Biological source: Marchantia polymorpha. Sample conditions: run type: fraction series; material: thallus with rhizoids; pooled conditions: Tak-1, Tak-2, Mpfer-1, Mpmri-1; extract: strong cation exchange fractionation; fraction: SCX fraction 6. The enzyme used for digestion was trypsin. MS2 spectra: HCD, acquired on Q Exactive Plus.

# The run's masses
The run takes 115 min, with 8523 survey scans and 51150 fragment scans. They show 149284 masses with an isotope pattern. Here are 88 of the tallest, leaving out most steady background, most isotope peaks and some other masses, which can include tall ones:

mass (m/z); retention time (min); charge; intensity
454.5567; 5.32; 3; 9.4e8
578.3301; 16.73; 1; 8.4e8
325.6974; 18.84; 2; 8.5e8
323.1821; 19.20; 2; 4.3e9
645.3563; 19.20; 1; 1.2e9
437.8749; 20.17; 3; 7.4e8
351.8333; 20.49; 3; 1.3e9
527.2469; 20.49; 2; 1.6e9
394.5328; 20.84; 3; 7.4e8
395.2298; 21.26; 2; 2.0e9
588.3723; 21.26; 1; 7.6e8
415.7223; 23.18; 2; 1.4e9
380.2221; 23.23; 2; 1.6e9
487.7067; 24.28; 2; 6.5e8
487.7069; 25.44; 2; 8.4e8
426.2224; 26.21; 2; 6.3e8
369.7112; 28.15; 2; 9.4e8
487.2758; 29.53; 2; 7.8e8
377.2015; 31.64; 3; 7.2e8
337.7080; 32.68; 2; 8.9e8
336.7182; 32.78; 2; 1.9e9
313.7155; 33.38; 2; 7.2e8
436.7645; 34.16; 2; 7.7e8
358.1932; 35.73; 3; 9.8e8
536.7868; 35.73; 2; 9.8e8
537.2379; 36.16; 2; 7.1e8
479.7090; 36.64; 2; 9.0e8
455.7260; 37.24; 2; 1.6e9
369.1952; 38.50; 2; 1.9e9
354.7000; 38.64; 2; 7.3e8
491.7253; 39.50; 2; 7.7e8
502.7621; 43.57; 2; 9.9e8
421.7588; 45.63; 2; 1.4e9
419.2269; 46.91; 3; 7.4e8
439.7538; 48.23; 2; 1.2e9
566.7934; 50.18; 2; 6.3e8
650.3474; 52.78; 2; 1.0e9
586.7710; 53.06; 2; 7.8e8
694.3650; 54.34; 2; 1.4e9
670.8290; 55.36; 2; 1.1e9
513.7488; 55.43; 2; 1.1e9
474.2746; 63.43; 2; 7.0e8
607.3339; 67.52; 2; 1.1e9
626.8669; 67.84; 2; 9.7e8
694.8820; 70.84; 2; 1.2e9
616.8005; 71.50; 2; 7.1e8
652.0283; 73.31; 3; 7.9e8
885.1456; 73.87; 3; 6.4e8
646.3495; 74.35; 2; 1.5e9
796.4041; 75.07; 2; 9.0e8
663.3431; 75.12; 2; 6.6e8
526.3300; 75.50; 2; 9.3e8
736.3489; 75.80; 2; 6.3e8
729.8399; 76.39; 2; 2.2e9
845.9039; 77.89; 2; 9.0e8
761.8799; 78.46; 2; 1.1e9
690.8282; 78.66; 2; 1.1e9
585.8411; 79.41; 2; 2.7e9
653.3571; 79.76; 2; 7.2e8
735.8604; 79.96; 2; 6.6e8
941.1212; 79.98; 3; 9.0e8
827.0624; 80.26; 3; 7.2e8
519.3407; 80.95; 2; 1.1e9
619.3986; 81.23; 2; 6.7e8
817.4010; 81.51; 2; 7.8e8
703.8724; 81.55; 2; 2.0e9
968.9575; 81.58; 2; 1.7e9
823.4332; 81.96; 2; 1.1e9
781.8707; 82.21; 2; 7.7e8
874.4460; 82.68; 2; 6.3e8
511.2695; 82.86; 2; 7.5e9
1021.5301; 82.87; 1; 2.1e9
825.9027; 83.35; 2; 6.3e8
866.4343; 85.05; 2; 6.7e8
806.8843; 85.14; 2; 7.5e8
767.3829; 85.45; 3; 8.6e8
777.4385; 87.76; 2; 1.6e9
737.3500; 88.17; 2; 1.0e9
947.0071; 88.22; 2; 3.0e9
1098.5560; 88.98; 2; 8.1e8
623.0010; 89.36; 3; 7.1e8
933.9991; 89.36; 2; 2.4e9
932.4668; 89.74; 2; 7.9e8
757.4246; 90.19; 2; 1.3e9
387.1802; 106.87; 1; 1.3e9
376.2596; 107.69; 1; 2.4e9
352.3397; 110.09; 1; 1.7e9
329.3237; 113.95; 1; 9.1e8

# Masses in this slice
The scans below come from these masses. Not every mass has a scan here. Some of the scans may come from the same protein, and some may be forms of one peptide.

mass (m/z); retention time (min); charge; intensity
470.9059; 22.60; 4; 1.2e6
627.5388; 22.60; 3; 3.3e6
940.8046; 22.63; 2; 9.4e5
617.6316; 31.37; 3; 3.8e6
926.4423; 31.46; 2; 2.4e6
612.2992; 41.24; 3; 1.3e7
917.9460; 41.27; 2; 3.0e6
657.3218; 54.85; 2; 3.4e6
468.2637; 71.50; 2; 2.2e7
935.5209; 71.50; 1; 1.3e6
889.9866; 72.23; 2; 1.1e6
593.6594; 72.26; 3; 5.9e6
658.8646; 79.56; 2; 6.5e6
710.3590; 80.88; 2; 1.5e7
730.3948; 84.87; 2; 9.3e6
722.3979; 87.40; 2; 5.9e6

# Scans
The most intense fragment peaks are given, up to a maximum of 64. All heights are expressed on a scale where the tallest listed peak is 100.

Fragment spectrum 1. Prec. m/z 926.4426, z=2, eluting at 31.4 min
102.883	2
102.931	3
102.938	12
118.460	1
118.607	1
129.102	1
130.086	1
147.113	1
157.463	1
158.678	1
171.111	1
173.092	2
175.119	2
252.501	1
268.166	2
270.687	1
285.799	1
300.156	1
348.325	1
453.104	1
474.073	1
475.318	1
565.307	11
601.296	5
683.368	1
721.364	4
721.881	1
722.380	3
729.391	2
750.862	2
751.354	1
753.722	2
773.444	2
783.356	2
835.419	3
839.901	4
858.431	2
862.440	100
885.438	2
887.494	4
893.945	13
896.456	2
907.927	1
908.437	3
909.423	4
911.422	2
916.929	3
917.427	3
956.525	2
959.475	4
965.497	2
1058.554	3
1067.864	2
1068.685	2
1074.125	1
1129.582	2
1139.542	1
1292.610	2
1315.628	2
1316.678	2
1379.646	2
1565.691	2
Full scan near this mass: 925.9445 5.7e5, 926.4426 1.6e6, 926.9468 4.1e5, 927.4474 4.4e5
Peaks accounted for: 129.10 y1-H2O+, 130.09 y1-NH3+, 147.11 y1+, 173.09 b2+, 268.17 b3-H2O+, 601.30 y6+, 729.39 y7+, 750.86 b15-H2O++, 751.35 b15-NH3++, 783.36 y15++, 839.90 y16++, 858.43 y8+, 893.95 prec-CH4SO++, 916.93 prec-H2O++, 917.43 prec-NH3++, 959.48 y9+, 1058.55 y10+, 1292.61 y12+, 1379.65 y13+, 1565.69 y15+
Candidate: ATLGESSM[Oxidation]VTEKGPNGEK at M+1 (99%)

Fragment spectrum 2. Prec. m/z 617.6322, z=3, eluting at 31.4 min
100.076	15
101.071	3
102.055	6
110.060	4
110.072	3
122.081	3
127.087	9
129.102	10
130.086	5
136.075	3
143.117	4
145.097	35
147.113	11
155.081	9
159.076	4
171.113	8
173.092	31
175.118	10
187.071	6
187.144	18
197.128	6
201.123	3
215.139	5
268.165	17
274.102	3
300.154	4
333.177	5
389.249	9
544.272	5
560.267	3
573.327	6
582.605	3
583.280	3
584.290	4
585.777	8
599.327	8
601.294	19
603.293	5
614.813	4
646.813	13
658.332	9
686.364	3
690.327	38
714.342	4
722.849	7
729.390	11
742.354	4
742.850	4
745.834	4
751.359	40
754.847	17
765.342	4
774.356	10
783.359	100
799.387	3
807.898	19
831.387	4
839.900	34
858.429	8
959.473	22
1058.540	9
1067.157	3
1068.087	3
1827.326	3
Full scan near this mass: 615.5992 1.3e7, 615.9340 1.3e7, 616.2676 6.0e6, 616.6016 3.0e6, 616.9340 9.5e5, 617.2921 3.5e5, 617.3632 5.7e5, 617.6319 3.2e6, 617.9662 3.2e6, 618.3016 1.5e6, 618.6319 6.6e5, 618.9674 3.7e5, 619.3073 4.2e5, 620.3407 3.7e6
Peaks accounted for: 102.06 immonium E, 129.10 y1-H2O+, 130.09 y1-NH3+, 143.12 internal LG-CO, 145.10 a2+, 147.11 y1+, 155.08 b2-H2O+, 159.08 internal GE-CO, 171.11 internal LG, 173.09 b2+, 187.07 internal GE, 187.14 internal TL-CO, 197.13 internal TL-H2O, 201.12 internal VT, 215.14 internal TL, 268.17 b3-H2O+, 274.10 internal GES, 300.15 internal LGE, 333.18 y3+, 544.27 y5+, 560.27 y16+++, 583.28 y6-H2O+, 601.29 y6+, 603.29 y11++, 614.81 y12-CH4SO++, 646.81 y12++, 658.33 y13-CH4SO++, 690.33 y13++, 722.85 y14-CH4SO++, 729.39 y7+, 745.83 y14-H2O++, 751.36 y15-CH4SO++, 754.85 y14++, 774.36 y15-H2O++, 783.36 y15++, 807.90 y16-CH4SO++, 831.39 y16-NH3++, 839.90 y16++, 858.43 y8+, 959.47 y9+, 1058.54 y10+
Candidate: ATLGESSM[Oxidation]VTEKGPNGEK (99%)

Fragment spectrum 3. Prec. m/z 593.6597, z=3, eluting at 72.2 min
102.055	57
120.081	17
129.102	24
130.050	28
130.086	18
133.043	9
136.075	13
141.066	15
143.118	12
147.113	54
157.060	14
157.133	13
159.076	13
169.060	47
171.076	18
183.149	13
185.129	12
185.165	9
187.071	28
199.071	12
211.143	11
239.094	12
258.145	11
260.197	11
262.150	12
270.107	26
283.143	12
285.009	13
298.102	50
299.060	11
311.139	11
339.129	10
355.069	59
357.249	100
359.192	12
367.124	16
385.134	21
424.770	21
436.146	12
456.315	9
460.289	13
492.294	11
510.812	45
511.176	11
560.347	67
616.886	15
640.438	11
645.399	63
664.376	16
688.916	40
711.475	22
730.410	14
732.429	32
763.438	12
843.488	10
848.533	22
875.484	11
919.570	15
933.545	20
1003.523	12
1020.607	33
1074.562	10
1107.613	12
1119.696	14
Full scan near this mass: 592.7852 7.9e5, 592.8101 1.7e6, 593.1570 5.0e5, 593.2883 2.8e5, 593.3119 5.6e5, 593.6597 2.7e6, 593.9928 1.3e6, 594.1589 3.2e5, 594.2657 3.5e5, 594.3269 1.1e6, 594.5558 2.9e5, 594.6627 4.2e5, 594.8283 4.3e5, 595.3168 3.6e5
Peaks accounted for: 102.06 a1+, 129.10 y1-H2O+, 130.09 y1-NH3+, 147.11 y1+, 157.13 internal AL-CO, 159.08 a2+, 169.06 b2-H2O+, 183.15 internal PL-CO, 185.13 internal AL, 187.07 b2+, 211.14 internal PL, 258.15 internal SGI, 260.20 y2+, 298.10 b3-H2O+, 357.25 y3+, 385.13 b4-H2O+, 424.77 y8++, 456.32 y4+, 460.29 y9++, 510.81 y10++, 560.35 y11++, 616.89 y12++, 640.44 y6+, 645.40 y13++, 688.92 y14++, 711.48 y7+, 732.43 y15++, 848.53 y8+, 919.57 y9+, 1119.70 y11+
Candidate: EGESSGIVTAHAALVPLK (99%)

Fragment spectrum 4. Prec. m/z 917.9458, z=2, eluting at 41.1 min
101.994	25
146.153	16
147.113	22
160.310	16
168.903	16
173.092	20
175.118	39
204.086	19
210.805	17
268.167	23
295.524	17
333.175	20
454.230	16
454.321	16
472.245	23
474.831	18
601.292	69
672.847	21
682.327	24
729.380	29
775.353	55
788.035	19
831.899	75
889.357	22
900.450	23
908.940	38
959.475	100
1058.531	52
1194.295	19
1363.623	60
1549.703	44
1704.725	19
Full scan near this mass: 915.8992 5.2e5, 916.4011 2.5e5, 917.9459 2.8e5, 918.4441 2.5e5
Compared with scan 2, this peptide measures about 16.00 Da lighter. Recurring here: that scan's b2+, y1+, y3+, y6+, y7+, y9+ and y10+. Moved by the same mass, divided by the ion's charge: that scan's y13++ to 682.33, y15++ to 775.35, y16++ to 831.90.
Peaks accounted for: 147.11 y1+, 173.09 b2+, 268.17 b3-H2O+, 333.18 y3+, 454.23 b5-H2O+, 472.25 b5+, 601.29 y6+, 682.33 y13++, 729.38 y7+, 775.35 y15++, 831.90 y16++, 908.94 prec-H2O++, 959.48 y9+, 1058.53 y10+, 1363.62 y13+, 1549.70 y15+
Candidate: ATLGESSMVTEKGPNGEK (99%)

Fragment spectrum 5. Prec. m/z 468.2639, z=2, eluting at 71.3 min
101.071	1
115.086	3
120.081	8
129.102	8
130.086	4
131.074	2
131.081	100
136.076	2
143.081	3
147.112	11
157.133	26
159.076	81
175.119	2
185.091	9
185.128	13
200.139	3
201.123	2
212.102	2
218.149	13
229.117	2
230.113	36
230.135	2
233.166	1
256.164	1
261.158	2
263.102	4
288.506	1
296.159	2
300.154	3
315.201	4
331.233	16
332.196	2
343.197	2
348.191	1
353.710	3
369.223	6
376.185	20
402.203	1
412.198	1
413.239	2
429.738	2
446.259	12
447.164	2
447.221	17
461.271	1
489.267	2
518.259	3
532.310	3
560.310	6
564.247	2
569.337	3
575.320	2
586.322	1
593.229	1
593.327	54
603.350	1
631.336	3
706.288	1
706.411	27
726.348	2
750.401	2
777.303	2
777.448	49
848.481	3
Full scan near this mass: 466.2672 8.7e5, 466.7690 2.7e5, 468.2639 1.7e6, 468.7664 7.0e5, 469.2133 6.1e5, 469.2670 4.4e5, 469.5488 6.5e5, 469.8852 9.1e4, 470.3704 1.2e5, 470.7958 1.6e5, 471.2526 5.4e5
Peaks accounted for: 115.09 internal AA-CO, 120.08 immonium F, 129.10 y1-H2O+, 130.09 y1-NH3+, 131.08 a2+, 143.08 internal AA, 147.11 y1+, 157.13 internal AI-CO, 159.08 b2+, 185.13 internal AI, 200.14 y2-H2O+, 201.12 y2-NH3+, 212.10 b3-H2O+, 218.15 y2+, 229.12 internal DL, 230.11 b3+, 233.17 internal IF-CO, 256.16 internal AAI, 261.16 internal IF, 263.10 internal FD, 300.15 internal DLA, 315.20 a4+, 331.23 y3+, 332.20 internal AIF, 343.20 b4+, 353.71 y6++, 376.19 internal IFD, 446.26 y4+, 447.22 internal AIFD, 489.27 internal IFDL, 575.32 y5-H2O+, 593.33 y5+, 706.41 y6+, 777.45 y7+, 848.48 y8+
Candidate: SAAIFDLAK (99%)

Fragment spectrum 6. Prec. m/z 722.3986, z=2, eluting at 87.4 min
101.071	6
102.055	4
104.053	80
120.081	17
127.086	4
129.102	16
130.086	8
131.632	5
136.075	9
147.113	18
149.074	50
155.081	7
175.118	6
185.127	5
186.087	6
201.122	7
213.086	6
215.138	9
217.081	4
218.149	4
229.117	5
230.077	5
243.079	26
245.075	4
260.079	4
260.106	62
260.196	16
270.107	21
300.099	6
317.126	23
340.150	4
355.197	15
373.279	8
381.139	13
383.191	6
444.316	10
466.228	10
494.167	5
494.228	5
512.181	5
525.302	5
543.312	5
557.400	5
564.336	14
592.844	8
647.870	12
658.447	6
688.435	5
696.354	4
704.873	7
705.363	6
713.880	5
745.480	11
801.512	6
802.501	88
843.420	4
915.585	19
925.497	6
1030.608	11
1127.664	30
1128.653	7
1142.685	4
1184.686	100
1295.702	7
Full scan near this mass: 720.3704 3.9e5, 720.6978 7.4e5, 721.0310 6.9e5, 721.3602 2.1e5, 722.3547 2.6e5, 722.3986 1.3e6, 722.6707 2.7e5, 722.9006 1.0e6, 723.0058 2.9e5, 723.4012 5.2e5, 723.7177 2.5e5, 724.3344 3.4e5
Peaks accounted for: 101.07 immonium Q, 104.05 immonium M, 127.09 internal GP-CO, 129.10 y1-H2O+, 130.09 y1-NH3+, 147.11 y1+, 155.08 internal GP, 185.13 internal LA, 186.09 internal QG, 201.12 internal DI-CO, 213.09 internal PD, 215.14 internal TL, 229.12 internal DI, 243.08 b2-NH3+, 260.11 b2+, 260.20 y2+, 270.11 internal GPD, 300.10 b3-NH3+, 317.13 b3+, 373.28 y3+, 383.19 internal GPDI, 444.32 y4+, 512.18 b5-NH3+, 557.40 y5+, 564.34 y11++, 592.84 y12++, 647.87 y13-H2O++, 658.45 y6+, 713.88 prec-NH3++, 745.48 y7+, 802.50 y8+, 915.59 y9+, 1030.61 y10+, 1127.66 y11+, 1184.69 y12+
Candidate: MQGPDIGSTLALLK (99%)

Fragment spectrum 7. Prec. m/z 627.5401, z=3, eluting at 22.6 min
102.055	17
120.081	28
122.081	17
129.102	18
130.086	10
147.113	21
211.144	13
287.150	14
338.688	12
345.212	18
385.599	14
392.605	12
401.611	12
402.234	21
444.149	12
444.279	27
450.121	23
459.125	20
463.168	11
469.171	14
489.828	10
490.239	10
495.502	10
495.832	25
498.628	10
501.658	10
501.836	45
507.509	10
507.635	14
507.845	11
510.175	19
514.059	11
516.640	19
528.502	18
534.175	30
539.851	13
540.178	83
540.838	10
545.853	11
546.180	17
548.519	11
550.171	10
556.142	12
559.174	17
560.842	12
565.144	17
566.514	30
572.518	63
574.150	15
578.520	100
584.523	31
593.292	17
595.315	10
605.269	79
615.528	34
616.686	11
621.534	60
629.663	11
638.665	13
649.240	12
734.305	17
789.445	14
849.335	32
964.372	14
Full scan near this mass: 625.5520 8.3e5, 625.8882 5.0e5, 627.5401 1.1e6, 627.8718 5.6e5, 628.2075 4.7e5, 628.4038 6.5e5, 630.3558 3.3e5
Peaks accounted for: 102.06 immonium E, 120.08 immonium F, 287.15 b2-NH3+, 392.61 y6-H2O++, 401.61 y6++, 450.12 y7-H2O++, 459.13 y7++, 490.24 b4+, 507.64 y8-H2O++, 516.64 y8++, 565.14 y9-H2O++, 574.15 y9++, 605.27 b5+, 616.69 b10++, 621.53 prec-H2O+++, 629.66 y10-H2O++, 638.67 y10++, 649.24 y5+, 734.31 b6+, 849.34 b7+, 964.37 b8+
Candidate: FRGEDEDDDDRDDDE, carrying a calcium ion in place of two protons (+37.947 Da) at an undetermined site (90%)

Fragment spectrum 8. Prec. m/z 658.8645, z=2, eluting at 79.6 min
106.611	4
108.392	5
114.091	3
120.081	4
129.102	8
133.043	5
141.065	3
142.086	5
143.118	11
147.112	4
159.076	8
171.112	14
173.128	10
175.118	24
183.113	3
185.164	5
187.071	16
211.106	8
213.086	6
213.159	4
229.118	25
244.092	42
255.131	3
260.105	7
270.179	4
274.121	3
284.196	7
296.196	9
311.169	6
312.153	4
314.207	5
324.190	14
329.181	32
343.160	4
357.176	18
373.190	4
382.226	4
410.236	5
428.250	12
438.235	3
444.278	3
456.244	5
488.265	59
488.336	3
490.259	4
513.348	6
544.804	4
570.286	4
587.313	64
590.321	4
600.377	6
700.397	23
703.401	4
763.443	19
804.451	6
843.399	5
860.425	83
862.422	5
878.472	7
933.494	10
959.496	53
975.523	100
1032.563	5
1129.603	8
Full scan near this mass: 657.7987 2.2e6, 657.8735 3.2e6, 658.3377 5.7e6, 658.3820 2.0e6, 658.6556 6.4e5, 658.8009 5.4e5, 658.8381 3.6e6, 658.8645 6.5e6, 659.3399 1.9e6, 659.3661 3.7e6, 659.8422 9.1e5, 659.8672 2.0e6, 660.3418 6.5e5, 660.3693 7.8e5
Peaks accounted for: 114.09 a1+, 142.09 b1+, 175.12 y1+, 211.11 b2-H2O+, 229.12 b2+, 314.21 a3+, 324.19 b3-H2O+, 382.23 y6++, 488.27 y8++, 513.35 y4+, 544.80 y9++, 600.38 y5+, 763.44 y6+, 878.47 y7+, 975.52 y8+
Candidate: [Acetyl]-VSIPDYSPLKR (99%)
Further peaks fit a co-eluting peptide: GEGLVC[Carbamidomethyl]LPSLDR, 2+, precursor 658.34. Ions: 187.07 b2+, 244.09 b3+, 357.18 b4+, 456.24 b5+, 490.26 y4+, 587.31 y5+, 700.40 y6+, 860.43 y7+, 959.50 y8+, 1129.60 y10+

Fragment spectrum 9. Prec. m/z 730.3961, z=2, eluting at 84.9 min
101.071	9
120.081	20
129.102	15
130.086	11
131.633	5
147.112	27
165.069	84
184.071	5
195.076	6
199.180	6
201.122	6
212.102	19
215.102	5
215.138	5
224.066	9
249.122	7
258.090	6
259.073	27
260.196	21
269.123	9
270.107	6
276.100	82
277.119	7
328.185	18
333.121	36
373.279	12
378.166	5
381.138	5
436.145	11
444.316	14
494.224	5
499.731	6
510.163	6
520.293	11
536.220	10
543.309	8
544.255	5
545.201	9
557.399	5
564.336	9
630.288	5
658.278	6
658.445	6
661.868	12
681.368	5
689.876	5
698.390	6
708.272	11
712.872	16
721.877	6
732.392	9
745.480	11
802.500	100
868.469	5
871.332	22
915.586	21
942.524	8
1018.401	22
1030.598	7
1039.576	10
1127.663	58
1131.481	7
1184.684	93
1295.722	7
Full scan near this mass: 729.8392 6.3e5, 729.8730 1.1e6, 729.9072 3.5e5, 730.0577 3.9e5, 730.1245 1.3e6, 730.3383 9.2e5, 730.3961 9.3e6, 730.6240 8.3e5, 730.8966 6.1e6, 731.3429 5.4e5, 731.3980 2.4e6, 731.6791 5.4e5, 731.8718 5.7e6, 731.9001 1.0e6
Relative to scan 6, the neutral mass is about 16.00 Da heavier. The peaks in common include that scan's y5+, y6+, y7+, y8+, y9+, y11+, y11++ and y12+. Moved by the same mass: scan 6's b2+ to 276.10, b3+ to 333.12.
Peaks accounted for: 101.07 immonium Q, 129.10 y1-H2O+, 130.09 y1-NH3+, 147.11 y1+, 212.10 b2-CH4SO+, 215.14 internal TL, 258.09 b2-H2O+, 259.07 b2-NH3+, 260.20 y2+, 269.12 b3-CH4SO+, 270.11 internal GPD, 276.10 b2+, 333.12 b3+, 373.28 y3+, 444.32 y4+, 545.20 b5+, 557.40 y5+, 564.34 y11++, 630.29 a6+, 658.28 b6+, 658.45 y6+, 698.39 prec-CH4SO++, 721.88 prec-NH3++, 745.48 y7+, 802.50 y8+, 915.59 y9+, 1127.66 y11+, 1184.68 y12+, 1295.72 y13-NH3+
Candidate: M[Oxidation]QGPDIGSTLALLK (99%)

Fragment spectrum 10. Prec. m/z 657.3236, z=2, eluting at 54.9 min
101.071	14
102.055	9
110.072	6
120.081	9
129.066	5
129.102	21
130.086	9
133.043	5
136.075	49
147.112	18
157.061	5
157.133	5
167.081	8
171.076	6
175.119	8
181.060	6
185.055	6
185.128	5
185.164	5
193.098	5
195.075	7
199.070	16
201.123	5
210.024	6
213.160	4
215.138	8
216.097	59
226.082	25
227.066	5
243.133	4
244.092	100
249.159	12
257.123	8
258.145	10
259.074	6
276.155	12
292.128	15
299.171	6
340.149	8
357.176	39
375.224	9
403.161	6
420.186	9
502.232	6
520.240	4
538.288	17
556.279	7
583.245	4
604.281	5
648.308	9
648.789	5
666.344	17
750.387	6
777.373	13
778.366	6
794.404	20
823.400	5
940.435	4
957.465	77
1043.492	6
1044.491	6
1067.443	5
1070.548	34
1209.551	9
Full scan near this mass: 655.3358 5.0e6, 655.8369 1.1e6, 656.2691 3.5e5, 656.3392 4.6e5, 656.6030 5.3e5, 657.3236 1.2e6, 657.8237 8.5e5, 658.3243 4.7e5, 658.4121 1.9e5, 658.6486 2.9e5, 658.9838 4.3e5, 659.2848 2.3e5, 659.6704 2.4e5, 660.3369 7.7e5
Peaks accounted for: 101.07 immonium Q, 102.06 immonium E, 129.10 y1-H2O+, 130.09 y1-NH3+, 136.08 immonium Y, 147.11 y1+, 215.14 internal EI-CO, 216.10 a2+, 226.08 b2-H2O+, 227.07 b2-NH3+, 243.13 internal EI, 244.09 b2+, 257.12 internal QQ, 258.15 y2-H2O+, 276.16 y2+, 292.13 internal YQ, 340.15 b3-NH3+, 357.18 b3+, 375.22 y3+, 420.19 internal YQQ, 502.23 b4-H2O+, 520.24 b4+, 538.29 y4+, 666.34 y5+, 777.37 y6-NH3+, 794.40 y6+, 940.44 y7-NH3+, 957.47 y7+, 1070.55 y8+
Candidate: NEIYQQYVEK (99%)

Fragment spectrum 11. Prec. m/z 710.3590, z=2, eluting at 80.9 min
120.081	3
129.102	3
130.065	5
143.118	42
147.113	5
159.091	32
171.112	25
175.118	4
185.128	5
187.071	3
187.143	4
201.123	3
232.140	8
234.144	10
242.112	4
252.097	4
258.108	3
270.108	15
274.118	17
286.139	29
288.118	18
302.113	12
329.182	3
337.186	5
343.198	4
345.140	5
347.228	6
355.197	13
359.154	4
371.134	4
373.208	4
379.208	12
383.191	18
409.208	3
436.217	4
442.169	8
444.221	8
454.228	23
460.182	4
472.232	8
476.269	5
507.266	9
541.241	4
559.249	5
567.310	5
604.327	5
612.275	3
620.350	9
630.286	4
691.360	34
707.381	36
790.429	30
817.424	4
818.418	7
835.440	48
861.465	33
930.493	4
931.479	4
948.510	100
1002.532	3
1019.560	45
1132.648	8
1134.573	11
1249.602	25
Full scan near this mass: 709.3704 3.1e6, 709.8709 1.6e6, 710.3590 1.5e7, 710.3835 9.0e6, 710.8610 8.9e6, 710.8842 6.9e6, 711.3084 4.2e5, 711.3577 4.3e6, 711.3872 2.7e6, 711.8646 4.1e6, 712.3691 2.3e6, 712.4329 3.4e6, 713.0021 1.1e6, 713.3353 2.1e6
Peaks accounted for: 129.10 y1-H2O+, 143.12 a2+, 147.11 y1+, 159.09 immonium W, 171.11 b2+, 201.12 internal LS, 234.14 y2+, 258.11 internal QE, 274.12 internal WS, 286.14 b3+, 302.11 internal DW, 345.14 internal SQE, 347.23 y3+, 444.22 internal WSAV, 460.18 internal DWSA, 476.27 y4+, 541.24 b5-H2O+, 559.25 b5+, 604.33 y5+, 612.28 b6-H2O+, 630.29 b6+, 691.36 y6+, 790.43 y7+, 861.47 y8+, 930.49 y9-H2O+, 931.48 y9-NH3+, 1134.57 y10+, 1249.60 y11+
Candidate: AVDWSAVSQELSK (99%)

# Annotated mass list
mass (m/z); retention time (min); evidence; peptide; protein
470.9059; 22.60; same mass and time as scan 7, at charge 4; FRGEDEDDDDRDDDE + a calcium ion in place of two protons (+37.947 Da) (site open); Water stress and hypersensitive response domain-containing protein (A0A176WL85)
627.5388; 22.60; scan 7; FRGEDEDDDDRDDDE with a calcium ion in place of two protons (+37.947 Da); the site is not settled; Water stress and hypersensitive response domain-containing protein (A0A176WL85)
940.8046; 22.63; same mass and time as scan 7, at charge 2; FRGEDEDDDDRDDDE plus a calcium ion in place of two protons (+37.947 Da), site not determined; Water stress and hypersensitive response domain-containing protein (A0A176WL85)
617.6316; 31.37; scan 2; ATLGESSM[Oxidation]VTEKGPNGEK; Water stress and hypersensitive response domain-containing protein (A0A176WL85)
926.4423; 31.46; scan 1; ATLGESSM[Oxidation]VTEKGPNGEK at M+1; Water stress and hypersensitive response domain-containing protein (A0A176WL85)
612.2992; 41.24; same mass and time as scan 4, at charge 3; ATLGESSMVTEKGPNGEK; Water stress and hypersensitive response domain-containing protein (A0A176WL85)
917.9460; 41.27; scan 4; ATLGESSMVTEKGPNGEK; Water stress and hypersensitive response domain-containing protein (A0A176WL85)
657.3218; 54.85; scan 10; NEIYQQYVEK; glutamate--tRNA ligase (A0A176VFJ1)
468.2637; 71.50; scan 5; SAAIFDLAK; glutamate--tRNA ligase (A0A176VFJ1)
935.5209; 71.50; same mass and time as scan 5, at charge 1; SAAIFDLAK; glutamate--tRNA ligase (A0A176VFJ1)
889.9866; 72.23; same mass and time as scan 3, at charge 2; EGESSGIVTAHAALVPLK; glutamate--tRNA ligase (A0A176VFJ1)
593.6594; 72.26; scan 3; EGESSGIVTAHAALVPLK; glutamate--tRNA ligase (A0A176VFJ1)
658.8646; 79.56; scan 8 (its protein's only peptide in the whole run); [Acetyl]-VSIPDYSPLKR; Uncharacterized protein (A0A176VT94) (rests on one peptide)
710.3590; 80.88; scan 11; AVDWSAVSQELSK; glutamate--tRNA ligase (A0A176VFJ1)
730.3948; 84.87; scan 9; M[Oxidation]QGPDIGSTLALLK; glutamate--tRNA ligase (A0A176VFJ1)
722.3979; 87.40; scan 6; MQGPDIGSTLALLK; glutamate--tRNA ligase (A0A176VFJ1)

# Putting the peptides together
- Scans 1, 2, 4 and 7: 2 peptides of Water stress and hypersensitive response domain-containing protein (AXG93_4689s1100, A0A176WL85). These scans cover residues 226-243 and 302-316 of its 340 residues.
- Scans 3, 5, 6, 9, 10 and 11: 5 peptides of glutamate--tRNA ligase (AXG93_1923s1220, A0A176VFJ1). These scans cover residues 179-188, 400-408, 550-581 and 589-601 of its 611 residues.